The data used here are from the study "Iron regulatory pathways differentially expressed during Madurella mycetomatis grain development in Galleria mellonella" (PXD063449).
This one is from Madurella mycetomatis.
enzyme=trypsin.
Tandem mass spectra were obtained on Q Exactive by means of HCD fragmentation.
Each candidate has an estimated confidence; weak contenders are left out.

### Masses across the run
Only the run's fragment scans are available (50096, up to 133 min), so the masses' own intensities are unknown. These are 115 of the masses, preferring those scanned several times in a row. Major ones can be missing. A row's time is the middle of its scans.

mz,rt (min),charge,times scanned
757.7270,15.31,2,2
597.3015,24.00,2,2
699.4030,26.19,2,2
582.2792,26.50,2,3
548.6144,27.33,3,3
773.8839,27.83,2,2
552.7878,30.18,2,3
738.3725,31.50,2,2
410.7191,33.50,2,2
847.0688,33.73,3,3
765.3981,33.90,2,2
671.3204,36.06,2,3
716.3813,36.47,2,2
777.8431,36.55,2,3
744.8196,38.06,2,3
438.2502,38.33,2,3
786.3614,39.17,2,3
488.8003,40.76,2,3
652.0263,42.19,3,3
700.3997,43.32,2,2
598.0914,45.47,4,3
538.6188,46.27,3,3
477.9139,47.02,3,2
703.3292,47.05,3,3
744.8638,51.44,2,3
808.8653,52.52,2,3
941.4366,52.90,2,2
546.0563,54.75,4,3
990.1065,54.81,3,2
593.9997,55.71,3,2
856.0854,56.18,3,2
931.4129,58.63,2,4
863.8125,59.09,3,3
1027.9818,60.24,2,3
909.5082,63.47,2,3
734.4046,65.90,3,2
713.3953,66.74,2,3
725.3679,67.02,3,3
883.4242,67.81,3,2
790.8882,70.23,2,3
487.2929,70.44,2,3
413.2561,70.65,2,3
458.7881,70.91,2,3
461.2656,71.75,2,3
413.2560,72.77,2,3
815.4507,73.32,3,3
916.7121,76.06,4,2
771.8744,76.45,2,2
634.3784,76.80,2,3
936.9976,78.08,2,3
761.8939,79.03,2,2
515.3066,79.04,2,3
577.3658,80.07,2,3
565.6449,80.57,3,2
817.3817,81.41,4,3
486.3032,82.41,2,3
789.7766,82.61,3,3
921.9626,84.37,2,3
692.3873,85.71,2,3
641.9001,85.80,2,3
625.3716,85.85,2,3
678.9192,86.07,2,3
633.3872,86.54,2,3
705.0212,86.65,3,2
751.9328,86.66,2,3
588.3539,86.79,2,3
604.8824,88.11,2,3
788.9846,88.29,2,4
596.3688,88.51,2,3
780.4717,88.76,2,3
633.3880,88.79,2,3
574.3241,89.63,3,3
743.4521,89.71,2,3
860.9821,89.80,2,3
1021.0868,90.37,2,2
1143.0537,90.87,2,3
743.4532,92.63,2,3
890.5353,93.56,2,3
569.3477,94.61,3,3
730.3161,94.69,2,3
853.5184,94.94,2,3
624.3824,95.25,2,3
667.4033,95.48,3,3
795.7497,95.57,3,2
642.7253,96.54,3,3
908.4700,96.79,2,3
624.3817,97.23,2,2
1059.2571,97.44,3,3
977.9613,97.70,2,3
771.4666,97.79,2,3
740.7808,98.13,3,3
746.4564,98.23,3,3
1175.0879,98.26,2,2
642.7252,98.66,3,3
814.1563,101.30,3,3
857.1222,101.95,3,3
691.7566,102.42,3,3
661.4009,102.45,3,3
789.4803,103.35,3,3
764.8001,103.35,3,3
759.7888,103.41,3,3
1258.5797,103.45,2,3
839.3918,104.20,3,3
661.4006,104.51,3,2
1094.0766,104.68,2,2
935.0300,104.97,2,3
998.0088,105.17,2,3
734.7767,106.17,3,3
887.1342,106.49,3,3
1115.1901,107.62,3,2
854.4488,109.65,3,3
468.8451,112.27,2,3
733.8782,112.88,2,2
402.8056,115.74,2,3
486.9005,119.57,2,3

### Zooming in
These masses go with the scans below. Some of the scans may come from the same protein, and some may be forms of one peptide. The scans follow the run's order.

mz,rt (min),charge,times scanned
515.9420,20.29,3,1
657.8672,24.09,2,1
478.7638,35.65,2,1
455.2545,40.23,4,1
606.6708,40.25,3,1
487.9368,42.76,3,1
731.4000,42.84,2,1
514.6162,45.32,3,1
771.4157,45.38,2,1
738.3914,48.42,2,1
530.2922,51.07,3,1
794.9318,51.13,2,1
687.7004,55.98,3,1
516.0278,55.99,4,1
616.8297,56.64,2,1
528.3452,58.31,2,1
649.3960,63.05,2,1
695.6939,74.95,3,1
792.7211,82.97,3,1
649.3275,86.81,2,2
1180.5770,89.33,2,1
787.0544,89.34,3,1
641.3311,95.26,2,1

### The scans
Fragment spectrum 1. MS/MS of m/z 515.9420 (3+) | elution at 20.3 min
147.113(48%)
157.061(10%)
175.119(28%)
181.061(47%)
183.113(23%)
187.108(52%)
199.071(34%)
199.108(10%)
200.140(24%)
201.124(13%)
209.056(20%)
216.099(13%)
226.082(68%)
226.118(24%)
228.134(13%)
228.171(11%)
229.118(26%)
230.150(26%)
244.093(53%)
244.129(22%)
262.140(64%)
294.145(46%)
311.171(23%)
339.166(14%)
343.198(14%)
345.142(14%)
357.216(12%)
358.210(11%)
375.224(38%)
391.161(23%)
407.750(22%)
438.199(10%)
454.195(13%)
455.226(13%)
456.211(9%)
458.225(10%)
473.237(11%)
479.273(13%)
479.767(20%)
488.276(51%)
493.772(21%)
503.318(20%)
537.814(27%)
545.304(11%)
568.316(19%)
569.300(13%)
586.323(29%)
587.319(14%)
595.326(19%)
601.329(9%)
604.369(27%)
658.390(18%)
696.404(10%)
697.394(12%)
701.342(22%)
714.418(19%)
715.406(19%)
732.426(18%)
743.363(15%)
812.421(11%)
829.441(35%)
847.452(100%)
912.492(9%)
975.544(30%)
Ions assigned:
y1 +K: 147.113
y2 +D: 262.140
y3 +L: 375.224
y4 +K: 503.318
y5 +T: 604.369
y6 +Q: 732.426
y7 +D: 847.452
y8 +K: 975.544
y8++: 488.276
y9++ +V: 537.814
y10++ +D: 595.326
b2 +EN: 244.093
y2-H2O: 244.129
y3-H2O: 357.216
y6-H2O: 714.418
y7-H2O: 829.441
y8-H2O++: 479.273
y8-NH3++: 479.767
y10-H2O++: 586.323
b2-H2O: 226.082
b3-H2O: 339.166
b4-H2O: 454.195
a2: 216.099
internal NI-CO: 200.140
internal ID-CO: 201.124
internal NI: 228.134
internal VK: 228.171
internal ID: 229.118
internal TK: 230.150
internal DVK: 343.198
internal DQT: 345.142
internal QTK: 358.210
internal DVKD: 458.225
internal KDQT: 473.237
Proposed sequence: ENIDVKDQTKLDK
Confidence: 99%
Other possibilities: nothing close

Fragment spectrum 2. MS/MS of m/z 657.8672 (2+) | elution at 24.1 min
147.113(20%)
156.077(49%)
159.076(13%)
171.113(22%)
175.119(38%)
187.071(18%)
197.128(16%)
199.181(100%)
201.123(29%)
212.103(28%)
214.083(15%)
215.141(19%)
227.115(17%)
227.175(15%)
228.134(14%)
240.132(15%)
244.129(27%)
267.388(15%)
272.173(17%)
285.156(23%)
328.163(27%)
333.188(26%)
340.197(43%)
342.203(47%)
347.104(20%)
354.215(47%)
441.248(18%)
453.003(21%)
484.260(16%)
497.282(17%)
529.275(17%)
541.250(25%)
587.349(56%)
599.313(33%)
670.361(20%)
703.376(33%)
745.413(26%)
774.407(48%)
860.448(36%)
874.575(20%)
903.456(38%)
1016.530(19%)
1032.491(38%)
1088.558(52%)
Ions assigned:
y1 +K: 147.113
y5: 587.349
y7 +GT: 745.413
y8 +D: 860.448
y10 +DL: 1088.558
b2 +LI: 227.175
b3 +D: 342.203
a2: 199.181
internal PNK: 340.197
internal TPNK: 441.248
Proposed sequence: LIDLDGTPNKTK
Confidence: 99%
Other possibilities: nothing close

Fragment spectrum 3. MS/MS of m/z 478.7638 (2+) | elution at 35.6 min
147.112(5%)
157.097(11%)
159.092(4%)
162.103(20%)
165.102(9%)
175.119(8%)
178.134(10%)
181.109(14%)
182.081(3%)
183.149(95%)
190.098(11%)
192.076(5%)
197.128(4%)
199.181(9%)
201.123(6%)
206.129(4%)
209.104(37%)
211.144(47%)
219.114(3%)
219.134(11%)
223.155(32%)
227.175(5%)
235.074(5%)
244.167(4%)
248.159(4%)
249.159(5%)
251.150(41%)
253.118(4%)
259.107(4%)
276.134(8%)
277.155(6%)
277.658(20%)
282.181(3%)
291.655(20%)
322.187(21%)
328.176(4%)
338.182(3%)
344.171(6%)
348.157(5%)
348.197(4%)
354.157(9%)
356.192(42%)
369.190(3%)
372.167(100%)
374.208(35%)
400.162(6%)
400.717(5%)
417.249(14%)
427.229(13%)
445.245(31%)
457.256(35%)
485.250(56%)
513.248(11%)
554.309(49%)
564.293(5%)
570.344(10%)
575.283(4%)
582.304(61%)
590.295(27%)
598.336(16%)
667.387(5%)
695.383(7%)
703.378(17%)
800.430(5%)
Ions assigned:
y2 +IS: 219.134
y3 +H: 356.192
y4 +A: 427.229
y5 +Y: 590.295
y6 +L: 703.378
y7 +P: 800.430
y7++: 400.717
b2 +GV: 157.097
y2-H2O: 201.123
y3-H2O: 338.182
Proposed sequence: GVPLYAHIS
Confidence: 90%
Other possibilities: nothing close

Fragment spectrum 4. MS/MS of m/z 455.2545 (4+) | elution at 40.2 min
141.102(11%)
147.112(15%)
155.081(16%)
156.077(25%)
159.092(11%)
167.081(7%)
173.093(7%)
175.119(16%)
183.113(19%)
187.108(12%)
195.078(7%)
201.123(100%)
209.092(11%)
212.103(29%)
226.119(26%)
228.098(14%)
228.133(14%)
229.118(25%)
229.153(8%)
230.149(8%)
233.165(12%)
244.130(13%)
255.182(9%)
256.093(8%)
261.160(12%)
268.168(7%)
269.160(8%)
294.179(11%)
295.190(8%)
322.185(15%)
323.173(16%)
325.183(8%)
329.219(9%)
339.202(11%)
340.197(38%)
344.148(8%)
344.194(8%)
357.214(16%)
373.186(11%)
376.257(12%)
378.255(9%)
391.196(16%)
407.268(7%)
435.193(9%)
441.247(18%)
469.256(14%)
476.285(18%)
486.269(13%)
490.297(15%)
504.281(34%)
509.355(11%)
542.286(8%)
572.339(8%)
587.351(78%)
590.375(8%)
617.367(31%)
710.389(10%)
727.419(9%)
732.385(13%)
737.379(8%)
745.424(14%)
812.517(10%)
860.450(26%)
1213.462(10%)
Relative to scan 2, the neutral mass is about 503.27 Da heavier. The peaks in common include scan 2's y1, y5, y7 and y8.
Ions assigned:
y1 +K: 147.112
y3 +KT: 376.257
y4 +N: 490.297
y5 +P: 587.351
y5++: 294.179
y7 +GT: 745.424
y8 +D: 860.450
y9+++ +L: 325.183
b2 +LD: 229.118
b3 +K: 357.214
b4 +F: 504.281
b5 +L: 617.367
y2-H2O: 230.149
y7-H2O: 727.419
b3-H2O: 339.202
b4-H2O: 486.269
b4-NH3++: 244.130
a2: 201.123
a3: 329.219
a4: 476.285
internal PN: 212.103
internal FL-CO: 233.165
internal FL: 261.160
internal PNK: 340.197
internal DLD: 344.148
internal NKT: 344.194
internal DKF: 391.196
internal TPNK: 441.247
Proposed sequence: LDKFLIDLDGTPNKTK
Confidence: 99%
Other possibilities: nothing close

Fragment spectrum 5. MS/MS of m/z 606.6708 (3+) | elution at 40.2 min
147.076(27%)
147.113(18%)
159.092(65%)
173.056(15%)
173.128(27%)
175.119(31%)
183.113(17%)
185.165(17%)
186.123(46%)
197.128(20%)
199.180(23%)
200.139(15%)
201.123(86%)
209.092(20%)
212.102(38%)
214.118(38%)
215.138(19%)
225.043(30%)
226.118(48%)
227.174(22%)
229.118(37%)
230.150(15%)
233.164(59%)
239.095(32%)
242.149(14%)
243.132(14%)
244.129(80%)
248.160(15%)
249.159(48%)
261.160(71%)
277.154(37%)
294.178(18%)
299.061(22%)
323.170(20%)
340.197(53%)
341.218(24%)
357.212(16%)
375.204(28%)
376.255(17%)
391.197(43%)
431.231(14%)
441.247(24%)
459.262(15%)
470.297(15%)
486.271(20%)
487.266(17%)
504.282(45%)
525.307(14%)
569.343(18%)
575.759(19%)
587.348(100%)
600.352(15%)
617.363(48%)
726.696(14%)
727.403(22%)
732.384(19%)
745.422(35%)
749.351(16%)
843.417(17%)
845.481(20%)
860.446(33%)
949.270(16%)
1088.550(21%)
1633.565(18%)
Same neutral mass as scan 4, in a different charge state and at about the same time. Recurring here: that scan's b4, b5, y1, y3, y5, y5++, y7 and y8.
Ions assigned:
y1 +K: 147.113
y2 +T: 248.160
y3 +K: 376.255
y5 +PN: 587.348
y5++: 294.178
y7 +GT: 745.422
y8 +D: 860.446
y9++ +L: 487.266
y10 +D: 1088.550
b2 +LD: 229.118
b3 +K: 357.212
b4 +F: 504.282
b5 +L: 617.363
b7 +ID: 845.481
y2-H2O: 230.150
y5-H2O: 569.343
y7-H2O: 727.403
y8-NH3: 843.417
b4-H2O: 486.271
b4-NH3++: 244.129
a2: 201.123
internal PNK: 340.197
internal DKF: 391.197
internal TPNK: 441.247
Proposed sequence: LDKFLIDLDGTPNKTK
Confidence: 99%
Other possibilities: nothing close

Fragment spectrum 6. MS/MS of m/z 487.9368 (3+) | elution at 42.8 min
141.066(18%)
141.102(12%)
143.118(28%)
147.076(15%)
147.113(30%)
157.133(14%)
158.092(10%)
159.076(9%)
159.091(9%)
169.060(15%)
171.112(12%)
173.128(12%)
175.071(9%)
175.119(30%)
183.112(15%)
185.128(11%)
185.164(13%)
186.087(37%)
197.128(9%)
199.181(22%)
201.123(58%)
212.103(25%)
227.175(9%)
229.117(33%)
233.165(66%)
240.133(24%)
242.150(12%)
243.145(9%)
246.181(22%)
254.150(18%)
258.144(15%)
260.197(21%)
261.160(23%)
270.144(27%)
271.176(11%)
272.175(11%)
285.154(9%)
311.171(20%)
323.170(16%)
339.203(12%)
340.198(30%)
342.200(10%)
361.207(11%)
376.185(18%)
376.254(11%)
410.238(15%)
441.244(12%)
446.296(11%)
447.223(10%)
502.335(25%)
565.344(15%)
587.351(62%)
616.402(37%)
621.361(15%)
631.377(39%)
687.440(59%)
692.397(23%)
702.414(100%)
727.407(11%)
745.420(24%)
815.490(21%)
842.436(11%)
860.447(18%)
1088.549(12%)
Compared with scan 2, this peptide measures about 147.07 Da heavier. Recurring here: that scan's y1, y5, y7, y8 and y10.
Ions assigned:
y1 +K: 147.113
y3 +KT: 376.254
y5 +PN: 587.351
y7 +GT: 745.420
y8 +D: 860.447
y10 +DL: 1088.549
b2 +FL: 261.160
y7-H2O: 727.407
y8-H2O: 842.436
a2: 233.165
internal PNK: 340.198
internal LID: 342.200
internal TPNK: 441.244
Proposed sequence: FLIDLDGTPNKTK
Confidence: 99%
Other possibilities: nothing close

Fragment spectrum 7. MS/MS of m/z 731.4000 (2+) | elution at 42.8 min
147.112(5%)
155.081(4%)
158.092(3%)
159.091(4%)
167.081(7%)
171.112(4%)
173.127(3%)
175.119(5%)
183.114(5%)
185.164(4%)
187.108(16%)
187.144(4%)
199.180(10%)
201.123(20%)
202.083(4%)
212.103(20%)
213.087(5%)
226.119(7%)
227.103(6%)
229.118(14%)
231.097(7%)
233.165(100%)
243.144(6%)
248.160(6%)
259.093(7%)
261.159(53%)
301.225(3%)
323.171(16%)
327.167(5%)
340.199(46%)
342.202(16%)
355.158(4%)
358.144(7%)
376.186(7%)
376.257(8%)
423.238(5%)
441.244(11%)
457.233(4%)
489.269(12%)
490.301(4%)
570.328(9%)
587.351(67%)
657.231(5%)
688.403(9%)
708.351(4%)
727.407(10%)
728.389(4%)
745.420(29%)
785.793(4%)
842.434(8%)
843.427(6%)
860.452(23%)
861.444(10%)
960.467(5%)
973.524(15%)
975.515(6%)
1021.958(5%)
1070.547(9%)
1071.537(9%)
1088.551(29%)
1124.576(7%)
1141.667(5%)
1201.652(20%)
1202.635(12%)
The same neutral mass as scan 6, at another charge and at about the same time. Shared peaks include scan 6's b2, y1, y3, y5, y7, y8 and y10.
Ions assigned:
y1 +K: 147.112
y2 +T: 248.160
y3 +K: 376.257
y4 +N: 490.301
y5 +P: 587.351
y6 +T: 688.403
y7 +G: 745.420
y8 +D: 860.452
y9 +L: 973.524
y10 +D: 1088.551
y11 +I: 1201.652
b2 +FL: 261.159
b4 +ID: 489.269
y5-NH3: 570.328
y7-H2O: 727.407
y7-NH3: 728.389
y8-H2O: 842.434
y8-NH3: 843.427
y10-H2O: 1070.547
y10-NH3: 1071.537
a2: 233.165
internal ID-CO: 201.123
internal PN: 212.103
internal ID: 229.118
internal NK: 243.144
internal PNK: 340.199
internal LID: 342.202
internal TPNK: 441.244
Proposed sequence: FLIDLDGTPNKTK
Confidence: 99%
Other possibilities: nothing close

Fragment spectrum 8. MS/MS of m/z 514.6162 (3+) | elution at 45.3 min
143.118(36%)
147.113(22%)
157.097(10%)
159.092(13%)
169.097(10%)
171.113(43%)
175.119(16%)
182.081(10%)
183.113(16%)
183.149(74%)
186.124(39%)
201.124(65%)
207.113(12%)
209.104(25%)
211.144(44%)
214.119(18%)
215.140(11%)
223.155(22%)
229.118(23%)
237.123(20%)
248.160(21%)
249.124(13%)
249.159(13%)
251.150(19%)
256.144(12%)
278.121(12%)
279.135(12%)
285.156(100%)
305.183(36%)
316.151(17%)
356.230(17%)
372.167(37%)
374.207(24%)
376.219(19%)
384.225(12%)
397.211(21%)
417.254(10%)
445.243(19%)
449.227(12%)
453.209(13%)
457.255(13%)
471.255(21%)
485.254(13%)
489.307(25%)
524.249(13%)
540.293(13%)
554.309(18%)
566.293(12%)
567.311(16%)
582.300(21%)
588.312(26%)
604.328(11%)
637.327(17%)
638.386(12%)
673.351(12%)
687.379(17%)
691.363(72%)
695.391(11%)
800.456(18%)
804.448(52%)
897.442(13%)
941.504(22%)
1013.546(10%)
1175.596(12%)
Against scan 3, this peptide measures about 585.31 Da heavier. The peaks in common include that scan's b2. Moved by the same mass: scan 3's y2 to 804.448 (y8 here), y3 to 941.504 (y9 here), y5 to 1175.596 (y11 here).
Ions assigned:
y1 +K: 147.113
y2 +T: 248.160
y3 +G: 305.183
y4 +A: 376.219
y5 +L: 489.307
y6 +D: 604.328
y7 +S: 691.363
y8 +I: 804.448
y9 +H: 941.504
y9++: 471.255
y11 +YA: 1175.596
b2 +GV: 157.097
y7-H2O: 673.351
internal ISD: 316.151
internal YAH: 372.167
internal PLY: 374.207
internal PLYA: 445.243
internal HISD: 453.209
internal PLYAH: 582.300
internal PLYAHI: 695.391
Proposed sequence: GVPLYAHISDLAGTK
Confidence: 99%
Other possibilities: nothing close

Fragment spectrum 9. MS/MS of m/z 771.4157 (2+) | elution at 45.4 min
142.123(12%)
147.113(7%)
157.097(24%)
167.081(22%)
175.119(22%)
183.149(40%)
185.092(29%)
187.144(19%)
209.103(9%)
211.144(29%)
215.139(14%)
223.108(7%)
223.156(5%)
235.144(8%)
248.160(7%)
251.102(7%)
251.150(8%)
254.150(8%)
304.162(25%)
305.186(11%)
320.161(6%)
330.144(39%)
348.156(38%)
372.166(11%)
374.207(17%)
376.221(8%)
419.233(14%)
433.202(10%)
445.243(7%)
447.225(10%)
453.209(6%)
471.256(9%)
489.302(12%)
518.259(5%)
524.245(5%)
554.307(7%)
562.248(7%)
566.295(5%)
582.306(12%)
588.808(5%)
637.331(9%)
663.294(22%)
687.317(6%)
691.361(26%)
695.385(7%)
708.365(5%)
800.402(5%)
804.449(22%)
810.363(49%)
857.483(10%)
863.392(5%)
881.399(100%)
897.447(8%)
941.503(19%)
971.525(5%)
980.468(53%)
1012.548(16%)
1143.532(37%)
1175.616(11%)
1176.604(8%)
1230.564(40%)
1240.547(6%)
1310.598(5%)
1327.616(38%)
Same neutral mass as scan 8, at another charge and at about the same time. The peaks in common include that scan's y2, y3, y4, y5, y7, y8, y9 and y9++.
Ions assigned:
y1 +K: 147.113
y2 +T: 248.160
y3 +G: 305.186
y4 +A: 376.221
y5 +L: 489.302
y7 +SD: 691.361
y8 +I: 804.449
y9 +H: 941.503
y9++: 471.256
y10 +A: 1012.548
b2 +GV: 157.097
b3 +P: 254.150
Proposed sequence: GVPLYAHISDLAGTK
Confidence: 90%
Other possibilities: nothing close
Likely interfering peptide: ITPSYVAFTEEER, charge 2, m/z 771.38; its peaks: y1 175.119, b2 215.139, y2 304.162, y3 433.202, y4 562.248, y5 663.294, y6 810.363, y7 881.399, y8 980.468, y9 1143.532, y10 1230.564, y11 1327.616

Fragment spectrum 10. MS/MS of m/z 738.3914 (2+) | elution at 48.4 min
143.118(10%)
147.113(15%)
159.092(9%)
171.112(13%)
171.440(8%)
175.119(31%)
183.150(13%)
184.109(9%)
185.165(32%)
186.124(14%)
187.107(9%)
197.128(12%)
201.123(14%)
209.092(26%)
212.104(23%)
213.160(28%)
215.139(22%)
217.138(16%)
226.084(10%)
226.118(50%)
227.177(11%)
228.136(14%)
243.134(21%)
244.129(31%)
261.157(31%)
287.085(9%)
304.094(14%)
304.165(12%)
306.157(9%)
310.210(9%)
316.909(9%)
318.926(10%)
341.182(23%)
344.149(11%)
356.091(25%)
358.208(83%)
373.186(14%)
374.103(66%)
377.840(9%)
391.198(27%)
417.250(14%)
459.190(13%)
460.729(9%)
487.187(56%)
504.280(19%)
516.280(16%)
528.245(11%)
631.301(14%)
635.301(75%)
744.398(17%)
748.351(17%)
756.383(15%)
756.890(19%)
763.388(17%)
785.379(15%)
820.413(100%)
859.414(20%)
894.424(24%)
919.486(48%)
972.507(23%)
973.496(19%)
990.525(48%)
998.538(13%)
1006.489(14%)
Ions assigned:
y1 +K: 147.113
y2 +N: 261.157
y3 +P: 358.208
y5 +GT: 516.280
y6 +D: 631.301
y7 +L: 744.398
y8 +D: 859.414
y9 +I: 972.507
b2 +DK: 244.129
b3 +F: 391.198
b4 +L: 504.280
y3-NH3: 341.182
b2-H2O: 226.118
b3-H2O: 373.186
Proposed sequence: DKFLIDLDGTPNK
Confidence: 99%
Other possibilities: nothing close

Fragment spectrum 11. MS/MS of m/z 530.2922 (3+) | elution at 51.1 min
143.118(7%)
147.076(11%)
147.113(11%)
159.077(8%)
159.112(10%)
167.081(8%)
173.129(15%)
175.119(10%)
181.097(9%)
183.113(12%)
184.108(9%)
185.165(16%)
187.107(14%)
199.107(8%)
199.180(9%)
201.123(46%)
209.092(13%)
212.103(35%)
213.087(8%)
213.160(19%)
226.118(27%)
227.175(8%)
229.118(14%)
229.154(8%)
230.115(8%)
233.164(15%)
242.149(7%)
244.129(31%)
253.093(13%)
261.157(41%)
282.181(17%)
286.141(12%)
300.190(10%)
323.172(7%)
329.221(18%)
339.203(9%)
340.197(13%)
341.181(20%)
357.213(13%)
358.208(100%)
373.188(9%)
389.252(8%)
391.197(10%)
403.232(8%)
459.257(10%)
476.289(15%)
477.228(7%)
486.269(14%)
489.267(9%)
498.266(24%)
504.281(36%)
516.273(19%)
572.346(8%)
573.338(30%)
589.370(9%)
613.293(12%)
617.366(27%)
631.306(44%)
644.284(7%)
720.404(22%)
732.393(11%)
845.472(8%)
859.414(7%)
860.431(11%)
Compared with scan 10, this peptide measures about 113.09 Da heavier. Recurring here: scan 10's y1, y2, y3, y5, y6 and y8. Moved by the same mass: scan 10's b2 to 357.213 (b3 here), b3 to 504.281 (b4 here), b4 to 617.366 (b5 here).
Ions assigned:
y1 +K: 147.113
y2 +N: 261.157
y3 +P: 358.208
y4 +T: 459.257
y5 +G: 516.273
y6 +D: 631.306
y8 +DL: 859.414
b2 +LD: 229.118
b3 +K: 357.213
b4 +F: 504.281
b5 +L: 617.366
b7 +ID: 845.472
y2-NH3: 244.129
y3-H2O: 340.197
y3-NH3: 341.181
y5-H2O: 498.266
y6-H2O: 613.293
b3-H2O: 339.203
b4-H2O: 486.269
a2: 201.123
a3: 329.221
a4: 476.289
a5: 589.370
internal GT: 159.077
internal TP-H2O: 181.097
internal PN-CO: 184.108
internal TP: 199.107
internal LI-CO: 199.180
internal PN: 212.103
internal LI: 227.175
internal LDG: 286.141
internal KFL: 389.252
internal DKF: 391.197
internal FLID: 489.267
Proposed sequence: LDKFLIDLDGTPNK
Confidence: 99%
Other possibilities: nothing close

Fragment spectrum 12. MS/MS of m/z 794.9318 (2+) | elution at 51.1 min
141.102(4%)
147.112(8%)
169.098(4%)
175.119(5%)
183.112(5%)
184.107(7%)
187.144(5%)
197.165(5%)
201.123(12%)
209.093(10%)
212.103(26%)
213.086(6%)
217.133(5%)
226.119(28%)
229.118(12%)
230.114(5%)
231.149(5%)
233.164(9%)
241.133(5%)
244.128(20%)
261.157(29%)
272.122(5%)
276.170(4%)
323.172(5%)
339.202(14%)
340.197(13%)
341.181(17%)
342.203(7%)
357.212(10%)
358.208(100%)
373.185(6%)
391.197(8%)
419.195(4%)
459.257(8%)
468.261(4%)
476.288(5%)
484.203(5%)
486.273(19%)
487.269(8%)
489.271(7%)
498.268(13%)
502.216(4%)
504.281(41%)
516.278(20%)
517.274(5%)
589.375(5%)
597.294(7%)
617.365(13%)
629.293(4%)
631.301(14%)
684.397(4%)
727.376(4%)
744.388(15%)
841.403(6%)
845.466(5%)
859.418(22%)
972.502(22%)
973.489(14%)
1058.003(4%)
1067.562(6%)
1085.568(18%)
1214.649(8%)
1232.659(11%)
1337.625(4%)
The same neutral mass as scan 11, at another charge and at about the same time. Recurring here: that scan's b7, y1, y2, y3, y4, y5, y6 and y8.
Ions assigned:
y1 +K: 147.112
y2 +N: 261.157
y3 +P: 358.208
y4 +T: 459.257
y5 +G: 516.278
y6 +D: 631.301
y7 +L: 744.388
y8 +D: 859.418
y9 +I: 972.502
y10 +L: 1085.568
y11 +F: 1232.659
b2 +LD: 229.118
b3 +K: 357.212
b4 +F: 504.281
b5 +L: 617.365
b7 +ID: 845.466
y2-NH3: 244.128
y3-H2O: 340.197
y3-NH3: 341.181
y5-H2O: 498.268
y8-H2O: 841.403
y10-H2O: 1067.562
b3-H2O: 339.202
b4-H2O: 486.273
b11-NH3: 1214.649
a2: 201.123
a4: 476.288
a5: 589.375
internal PN-CO: 184.107
internal PN: 212.103
internal KF: 276.170
internal LID: 342.203
internal DKF: 391.197
internal FLID: 489.271
Proposed sequence: LDKFLIDLDGTPNK
Confidence: 99%
Other possibilities: nothing close

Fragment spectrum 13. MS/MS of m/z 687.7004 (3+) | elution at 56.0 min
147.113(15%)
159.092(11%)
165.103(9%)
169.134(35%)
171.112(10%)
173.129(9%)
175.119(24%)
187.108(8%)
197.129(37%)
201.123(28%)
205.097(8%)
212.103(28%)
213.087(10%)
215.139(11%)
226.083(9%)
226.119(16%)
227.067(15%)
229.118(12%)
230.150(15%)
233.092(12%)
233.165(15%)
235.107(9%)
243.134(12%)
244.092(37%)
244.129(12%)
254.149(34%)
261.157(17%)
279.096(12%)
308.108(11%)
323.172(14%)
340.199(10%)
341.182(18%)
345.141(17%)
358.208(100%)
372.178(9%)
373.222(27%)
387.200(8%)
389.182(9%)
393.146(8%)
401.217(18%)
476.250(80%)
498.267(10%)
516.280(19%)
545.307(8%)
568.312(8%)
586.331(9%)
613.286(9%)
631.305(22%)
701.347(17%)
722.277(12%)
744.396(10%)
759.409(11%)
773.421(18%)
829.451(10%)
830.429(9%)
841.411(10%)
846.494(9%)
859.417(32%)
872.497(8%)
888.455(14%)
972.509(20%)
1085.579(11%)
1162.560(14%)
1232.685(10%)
Compared with scan 11, the neutral mass is about 472.22 Da heavier. Recurring here: that scan's y1, y2, y3, y5, y6 and y8. Shifted by that mass: scan 11's b2 to 701.347 (b6 here), b3 to 829.451 (b7 here).
Ions assigned:
y1 +K: 147.113
y2 +N: 261.157
y3 +P: 358.208
y5 +GT: 516.280
y6 +D: 631.305
y7 +L: 744.396
y8 +D: 859.417
y9 +I: 972.509
y10 +L: 1085.579
b2 +DQ: 244.092
b3 +T: 345.141
b6 +KLD: 701.347
b7 +K: 829.451
b9++ +FL: 545.307
b13++: 773.421
y2-NH3: 244.129
y3-H2O: 340.199
y3-NH3: 341.182
y5-H2O: 498.267
y6-H2O: 613.286
y8-H2O: 841.411
b2-H2O: 226.083
b2-NH3: 227.067
b5-H2O: 568.312
internal LD-CO: 201.123
internal PN: 212.103
internal LD: 229.118
internal TK: 230.150
Proposed sequence: DQTKLDKFLIDLDGTPNK
Confidence: 99%
Other possibilities: nothing close

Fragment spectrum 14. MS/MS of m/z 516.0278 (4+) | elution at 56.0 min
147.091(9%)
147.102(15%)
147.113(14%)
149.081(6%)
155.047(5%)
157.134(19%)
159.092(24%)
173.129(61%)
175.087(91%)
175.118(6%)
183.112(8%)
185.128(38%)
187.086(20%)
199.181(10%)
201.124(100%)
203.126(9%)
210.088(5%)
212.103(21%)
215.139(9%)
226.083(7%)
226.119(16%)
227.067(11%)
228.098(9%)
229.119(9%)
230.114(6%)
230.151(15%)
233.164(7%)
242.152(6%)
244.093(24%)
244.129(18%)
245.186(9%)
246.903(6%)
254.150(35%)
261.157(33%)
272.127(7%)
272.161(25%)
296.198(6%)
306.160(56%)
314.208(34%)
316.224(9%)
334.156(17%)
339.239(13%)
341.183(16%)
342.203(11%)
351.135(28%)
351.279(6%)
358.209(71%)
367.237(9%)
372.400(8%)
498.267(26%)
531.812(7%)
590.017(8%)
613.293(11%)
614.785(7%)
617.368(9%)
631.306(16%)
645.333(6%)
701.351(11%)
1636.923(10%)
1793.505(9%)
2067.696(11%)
Same neutral mass as scan 13, at another charge and at about the same time. The peaks in common include that scan's b2, b6, y1, y2, y3 and y6.
Ions assigned:
y1 +K: 147.113
y2 +N: 261.157
y3 +P: 358.209
y6 +DGT: 631.306
b2 +DQ: 244.093
b6: 701.351
y2-NH3: 244.129
y3-NH3: 341.183
y5-H2O: 498.267
y6-H2O: 613.293
b2-H2O: 226.083
b2-NH3: 227.067
internal LID: 342.203
Proposed sequence: DQTKLDKFLIDLDGTPNK
Confidence: 90%
Other possibilities: nothing close

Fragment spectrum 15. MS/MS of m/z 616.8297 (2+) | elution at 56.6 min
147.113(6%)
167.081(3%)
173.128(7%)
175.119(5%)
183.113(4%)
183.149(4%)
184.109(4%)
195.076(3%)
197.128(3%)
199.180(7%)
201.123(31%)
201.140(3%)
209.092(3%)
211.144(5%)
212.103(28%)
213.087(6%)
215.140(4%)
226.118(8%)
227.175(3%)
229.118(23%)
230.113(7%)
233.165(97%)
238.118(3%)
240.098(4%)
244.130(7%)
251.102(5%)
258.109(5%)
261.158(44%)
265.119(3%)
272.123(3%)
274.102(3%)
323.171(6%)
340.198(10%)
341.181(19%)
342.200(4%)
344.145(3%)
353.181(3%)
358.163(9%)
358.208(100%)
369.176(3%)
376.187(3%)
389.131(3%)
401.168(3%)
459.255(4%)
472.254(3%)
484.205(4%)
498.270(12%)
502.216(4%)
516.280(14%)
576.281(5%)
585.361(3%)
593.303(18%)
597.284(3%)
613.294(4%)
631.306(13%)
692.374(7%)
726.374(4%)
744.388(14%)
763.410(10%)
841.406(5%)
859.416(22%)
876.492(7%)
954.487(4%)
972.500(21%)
Compared with scan 7, the neutral mass is about 229.14 Da lighter. The peaks in common include scan 7's b2 and y1. Shifted by that mass: that scan's y5 to 358.208 (y3 here), y6 to 459.255 (y4 here), y7 to 516.280 (y5 here), y8 to 631.306 (y6 here), y9 to 744.388 (y7 here).
Ions assigned:
y1 +K: 147.113
y3 +PN: 358.208
y4 +T: 459.255
y5 +G: 516.280
y6 +D: 631.306
y7 +L: 744.388
y8 +D: 859.416
b2 +FL: 261.158
b9: 972.500
y2-NH3: 244.130
y3-H2O: 340.198
y3-NH3: 341.181
y5-H2O: 498.270
y6-H2O: 613.294
y7-H2O: 726.374
y8-H2O: 841.406
b9-H2O: 954.487
a2: 233.165
internal PN-CO: 184.109
internal LI-CO: 199.180
internal ID-CO: 201.123
internal PN: 212.103
internal LI: 227.175
internal ID: 229.118
internal DGT: 274.102
internal LID: 342.200
internal DLD: 344.145
internal DLDG: 401.168
Proposed sequence: FLIDLDGTPNK
Confidence: 99%
Other possibilities: nothing close

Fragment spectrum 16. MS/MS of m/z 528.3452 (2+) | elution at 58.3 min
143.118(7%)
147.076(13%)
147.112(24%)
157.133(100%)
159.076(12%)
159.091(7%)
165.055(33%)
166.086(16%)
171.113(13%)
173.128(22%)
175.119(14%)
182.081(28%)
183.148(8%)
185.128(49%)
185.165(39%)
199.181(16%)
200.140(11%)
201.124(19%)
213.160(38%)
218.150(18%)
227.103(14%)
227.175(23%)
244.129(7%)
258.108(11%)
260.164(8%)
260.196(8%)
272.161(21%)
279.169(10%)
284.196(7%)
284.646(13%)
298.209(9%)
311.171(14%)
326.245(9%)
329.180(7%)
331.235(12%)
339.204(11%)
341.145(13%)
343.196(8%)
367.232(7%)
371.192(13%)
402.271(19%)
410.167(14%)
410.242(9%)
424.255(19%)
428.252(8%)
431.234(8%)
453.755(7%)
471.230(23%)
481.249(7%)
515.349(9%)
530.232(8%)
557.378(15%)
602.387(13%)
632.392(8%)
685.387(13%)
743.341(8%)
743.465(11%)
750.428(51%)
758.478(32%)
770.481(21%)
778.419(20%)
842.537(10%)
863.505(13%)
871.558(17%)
Ions assigned:
y1 +K: 147.112
y2 +A: 218.150
y3 +I: 331.235
y4 +A: 402.271
y5 +L: 515.349
y6 +S: 602.387
y8 +GV: 758.478
y9 +L: 871.558
b2 +AI: 185.128
b3 +L: 298.209
y2-H2O: 200.140
y2-NH3: 201.124
a2: 157.133
internal GVS: 244.129
internal SLA: 272.161
internal ILG: 284.196
Proposed sequence: AILGVSLAIAK
Confidence: 99%
Other possibilities: nothing close

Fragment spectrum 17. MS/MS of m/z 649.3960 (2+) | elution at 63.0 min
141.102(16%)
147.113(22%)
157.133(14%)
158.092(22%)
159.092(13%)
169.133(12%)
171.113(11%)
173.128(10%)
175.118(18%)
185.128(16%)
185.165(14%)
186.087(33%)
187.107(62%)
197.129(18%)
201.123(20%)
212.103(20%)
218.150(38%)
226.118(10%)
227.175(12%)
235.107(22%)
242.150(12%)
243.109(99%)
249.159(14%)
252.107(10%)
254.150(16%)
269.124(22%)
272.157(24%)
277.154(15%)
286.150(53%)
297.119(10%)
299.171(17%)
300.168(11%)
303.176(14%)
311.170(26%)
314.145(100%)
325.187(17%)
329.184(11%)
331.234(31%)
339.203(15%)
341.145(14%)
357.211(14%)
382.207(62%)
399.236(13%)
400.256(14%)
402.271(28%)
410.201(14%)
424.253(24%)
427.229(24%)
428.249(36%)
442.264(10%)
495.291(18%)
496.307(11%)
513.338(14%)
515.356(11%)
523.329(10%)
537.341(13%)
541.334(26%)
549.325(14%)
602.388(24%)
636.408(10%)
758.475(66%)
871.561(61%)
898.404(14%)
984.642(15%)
Compared with scan 16, the neutral mass is about 242.10 Da heavier. The peaks in common include scan 16's y1, y2, y3, y4, y5, y6, y8 and y9. Moved by the same mass: that scan's b2 to 427.229 (b5 here).
Ions assigned:
y1 +K: 147.113
y2 +A: 218.150
y3 +I: 331.234
y4 +A: 402.271
y5 +L: 515.356
y6 +S: 602.388
y8 +GV: 758.475
y9 +L: 871.561
y10 +I: 984.642
b3 +GAN: 243.109
b4 +A: 314.145
b5 +I: 427.229
y2-NH3: 201.123
b4-NH3: 297.119
b5-NH3: 410.201
a4: 286.150
a5: 399.236
internal NAI: 299.171
internal LGVS: 357.211
Proposed sequence: GANAILGVSLAIAK
Confidence: 99%
Other possibilities: nothing close

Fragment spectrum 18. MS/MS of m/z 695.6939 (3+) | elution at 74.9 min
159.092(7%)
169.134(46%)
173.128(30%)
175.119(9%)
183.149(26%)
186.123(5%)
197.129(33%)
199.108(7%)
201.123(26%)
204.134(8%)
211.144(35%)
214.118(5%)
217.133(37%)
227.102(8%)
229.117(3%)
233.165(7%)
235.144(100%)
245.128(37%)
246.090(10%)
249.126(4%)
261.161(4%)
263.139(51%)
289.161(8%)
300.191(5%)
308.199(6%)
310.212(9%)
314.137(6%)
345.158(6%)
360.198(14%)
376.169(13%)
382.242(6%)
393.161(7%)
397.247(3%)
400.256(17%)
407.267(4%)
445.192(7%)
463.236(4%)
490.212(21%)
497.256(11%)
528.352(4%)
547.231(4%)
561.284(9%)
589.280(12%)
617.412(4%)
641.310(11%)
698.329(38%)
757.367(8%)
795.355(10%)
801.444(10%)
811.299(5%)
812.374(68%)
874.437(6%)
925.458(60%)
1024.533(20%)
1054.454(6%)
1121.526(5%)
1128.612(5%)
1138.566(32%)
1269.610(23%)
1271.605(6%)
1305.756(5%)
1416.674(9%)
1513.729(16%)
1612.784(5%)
Ions assigned:
y1 +R: 175.119
y3 +GG: 289.161
y4 +A: 360.198
y5 +H: 497.256
y7 +GS: 641.310
y8 +G: 698.329
y9 +N: 812.374
y10 +L: 925.458
y10++: 463.236
y11 +V: 1024.533
y12 +N: 1138.566
y13 +M: 1269.610
y14 +F: 1416.674
y15 +P: 1513.729
y15++: 757.367
y16 +V: 1612.784
b2 +YV: 263.139
y9-NH3: 795.355
b2-H2O: 245.128
a2: 235.144
internal PV-CO: 169.134
internal LP-CO: 183.149
internal NV-CO: 186.123
internal PV: 197.129
internal LP: 211.144
internal NV: 214.118
internal MN: 246.090
internal VLP: 310.212
internal MNV: 345.158
internal PFM: 376.169
internal FMN: 393.161
internal LPVP: 407.267
internal PFMN: 490.212
internal PFMNV: 589.280
Proposed sequence: YVLPVPFMNVLNGGSHAGGR
Confidence: 99%
Other possibilities: nothing close

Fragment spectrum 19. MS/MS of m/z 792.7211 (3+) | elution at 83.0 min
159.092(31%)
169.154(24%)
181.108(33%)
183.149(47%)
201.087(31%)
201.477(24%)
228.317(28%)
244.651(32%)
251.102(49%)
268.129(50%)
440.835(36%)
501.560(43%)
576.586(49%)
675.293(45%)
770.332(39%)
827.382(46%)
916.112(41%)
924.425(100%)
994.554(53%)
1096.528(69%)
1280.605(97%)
Ions assigned:
y7: 827.382
y8 +P: 924.425
y10 +TA: 1096.528
y12 +PS: 1280.605
Proposed sequence: LAFQEFM[Oxidation]IVPSTAPSFSEAMR as its M+1 isotope
Confidence: 60%
Other possibilities: nothing close

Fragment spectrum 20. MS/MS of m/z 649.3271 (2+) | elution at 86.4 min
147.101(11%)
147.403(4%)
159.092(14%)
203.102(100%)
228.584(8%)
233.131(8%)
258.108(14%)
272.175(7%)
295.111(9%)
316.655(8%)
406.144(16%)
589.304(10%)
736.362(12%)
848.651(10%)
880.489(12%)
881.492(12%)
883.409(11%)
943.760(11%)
Ions assigned:
y2 +PS: 203.102
b5: 589.304
b6 +F: 736.362
b7 +M[Oxidation]: 883.409
internal QE: 258.108
internal FM[Oxidation]: 295.111
Proposed sequence: LAFQEFM[Oxidation]IVPS
Confidence: 75%
Other possibilities: nothing close

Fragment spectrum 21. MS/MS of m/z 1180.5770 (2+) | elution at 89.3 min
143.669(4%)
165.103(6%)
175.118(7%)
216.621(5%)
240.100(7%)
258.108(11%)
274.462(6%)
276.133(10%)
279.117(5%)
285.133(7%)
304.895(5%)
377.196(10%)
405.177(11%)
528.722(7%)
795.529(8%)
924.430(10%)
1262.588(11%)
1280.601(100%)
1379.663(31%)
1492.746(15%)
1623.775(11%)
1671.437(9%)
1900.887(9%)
Ions assigned:
y1 +R: 175.118
y3 +AM: 377.196
y8: 924.430
y12: 1280.601
y13 +V: 1379.663
y14 +I: 1492.746
y15 +M: 1623.775
y12-H2O: 1262.588
internal QE-H2O: 240.100
internal QE: 258.108
internal FQ: 276.133
internal FM: 279.117
internal FQE: 405.177
Proposed sequence: LAFQEFMIVPSTAPSFSEAMR as its M+1 isotope
Confidence: 90%
Other possibilities: nothing close

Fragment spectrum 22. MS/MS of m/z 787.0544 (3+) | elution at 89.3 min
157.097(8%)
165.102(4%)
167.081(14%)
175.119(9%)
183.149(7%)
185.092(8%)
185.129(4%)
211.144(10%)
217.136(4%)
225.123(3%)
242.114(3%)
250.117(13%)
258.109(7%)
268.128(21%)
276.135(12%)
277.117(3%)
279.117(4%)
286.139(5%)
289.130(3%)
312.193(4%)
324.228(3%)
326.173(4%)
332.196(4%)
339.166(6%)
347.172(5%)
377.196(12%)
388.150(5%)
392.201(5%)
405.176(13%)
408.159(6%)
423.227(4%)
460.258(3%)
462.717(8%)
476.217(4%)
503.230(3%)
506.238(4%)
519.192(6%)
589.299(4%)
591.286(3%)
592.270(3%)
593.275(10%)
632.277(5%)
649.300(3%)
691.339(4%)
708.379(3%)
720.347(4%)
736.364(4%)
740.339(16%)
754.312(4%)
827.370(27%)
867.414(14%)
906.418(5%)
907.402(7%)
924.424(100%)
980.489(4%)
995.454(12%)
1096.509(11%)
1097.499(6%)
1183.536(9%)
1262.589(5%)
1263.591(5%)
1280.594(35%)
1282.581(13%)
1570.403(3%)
Ions assigned:
y1 +R: 175.119
y3 +AM: 377.196
y4 +E: 506.238
y5 +S: 593.275
y6 +F: 740.339
y7 +S: 827.370
y8 +P: 924.424
y8++: 462.717
y9 +A: 995.454
y10 +T: 1096.509
y11 +S: 1183.536
y11++: 592.270
y12 +P: 1280.594
b2 +LA: 185.129
b3 +F: 332.196
b4 +Q: 460.258
b5 +E: 589.299
b6 +F: 736.364
b7 +M: 867.414
b8 +I: 980.489
y2-NH3: 289.130
y8-H2O: 906.418
y8-NH3: 907.402
y12-H2O: 1262.589
y12-NH3++: 632.277
internal PS-CO: 157.097
internal PS-H2O: 167.081
internal PS: 185.092
internal QE: 258.109
internal PST-H2O: 268.128
internal FQ: 276.135
internal EF: 277.117
internal FM: 279.117
internal PST: 286.139
internal AFQ: 347.172
internal FMI: 392.201
internal FQE: 405.176
internal EFM: 408.159
internal AFQE: 476.217
y12-H2O M+1: 1263.591
Proposed sequence: LAFQEFMIVPSTAPSFSEAMR
Confidence: 99%
Other possibilities: nothing close

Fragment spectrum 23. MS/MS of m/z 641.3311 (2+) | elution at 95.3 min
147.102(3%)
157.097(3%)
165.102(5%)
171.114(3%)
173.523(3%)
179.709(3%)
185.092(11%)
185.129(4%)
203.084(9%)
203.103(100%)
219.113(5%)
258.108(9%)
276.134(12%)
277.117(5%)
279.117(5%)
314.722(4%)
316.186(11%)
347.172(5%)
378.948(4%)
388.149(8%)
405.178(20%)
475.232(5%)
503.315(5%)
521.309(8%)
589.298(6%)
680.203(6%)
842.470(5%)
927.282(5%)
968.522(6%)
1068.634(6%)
Relative to scan 22, the neutral mass is about 1077.49 Da lighter. Shared peaks include that scan's b2 and b5. Shifted by that mass: scan 22's y12 to 203.103 (y2 here).
Ions assigned:
y2 +PS: 203.103
b2 +LA: 185.129
b5 +FQE: 589.298
y2-H2O: 185.092
internal AF: 219.113
internal QE: 258.108
internal FQ: 276.134
internal EF: 277.117
internal FM: 279.117
internal AFQ: 347.172
internal FQE: 405.178
Proposed sequence: LAFQEFMIVPS
Confidence: 70%
Other possibilities: nothing close

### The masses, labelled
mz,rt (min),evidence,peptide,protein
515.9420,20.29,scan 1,ENIDVKDQTKLDK,Enolase (A0A175W3F4)
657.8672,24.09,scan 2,LIDLDGTPNKTK,Enolase (A0A175W3F4)
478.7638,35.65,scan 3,GVPLYAHIS,Enolase (A0A175W3F4)
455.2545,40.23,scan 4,LDKFLIDLDGTPNKTK,Enolase (A0A175W3F4)
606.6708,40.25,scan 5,LDKFLIDLDGTPNKTK,Enolase (A0A175W3F4)
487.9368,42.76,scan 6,FLIDLDGTPNKTK,Enolase (A0A175W3F4)
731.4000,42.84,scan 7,FLIDLDGTPNKTK,Enolase (A0A175W3F4)
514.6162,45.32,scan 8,GVPLYAHISDLAGTK,Enolase (A0A175W3F4)
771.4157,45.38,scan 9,GVPLYAHISDLAGTK,Enolase (A0A175W3F4)
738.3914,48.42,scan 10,DKFLIDLDGTPNK,Enolase (A0A175W3F4)
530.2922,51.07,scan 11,LDKFLIDLDGTPNK,Enolase (A0A175W3F4)
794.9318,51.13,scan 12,LDKFLIDLDGTPNK,Enolase (A0A175W3F4)
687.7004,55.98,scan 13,DQTKLDKFLIDLDGTPNK,Enolase (A0A175W3F4)
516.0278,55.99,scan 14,DQTKLDKFLIDLDGTPNK,Enolase (A0A175W3F4)
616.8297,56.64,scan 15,FLIDLDGTPNK,Enolase (A0A175W3F4)
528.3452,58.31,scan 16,AILGVSLAIAK,Enolase (A0A175W3F4)
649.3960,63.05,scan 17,GANAILGVSLAIAK,Enolase (A0A175W3F4)
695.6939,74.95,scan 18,YVLPVPFMNVLNGGSHAGGR,Enolase (A0A175W3F4)
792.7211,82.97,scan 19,LAFQEFM[Oxidation]IVPSTAPSFSEAMR as its M+1 isotope (uncertain),"Enolase (A0A175W3F4), if the peptide is right"
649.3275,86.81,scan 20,LAFQEFM[Oxidation]IVPS (uncertain),"Enolase (A0A175W3F4), if the peptide is right"
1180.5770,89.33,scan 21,LAFQEFMIVPSTAPSFSEAMR as its M+1 isotope,Enolase (A0A175W3F4)
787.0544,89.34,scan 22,LAFQEFMIVPSTAPSFSEAMR,Enolase (A0A175W3F4)
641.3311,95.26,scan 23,LAFQEFMIVPS (uncertain),"Enolase (A0A175W3F4), if the peptide is right"

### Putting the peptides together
- Scans 1, 2, 3, 4, 5, 6, 7, 8, 9, 10, 11, 12, 13, 14, 15, 16, 17, 18, 21 and 22: 14 peptides of Enolase (MMYC01_204193, A0A175W3F4). These scans cover residues 80-105, 107-120, 127-141 and 144-184 of its 438 residues. Scans 19, 20 and 23 may belong here too.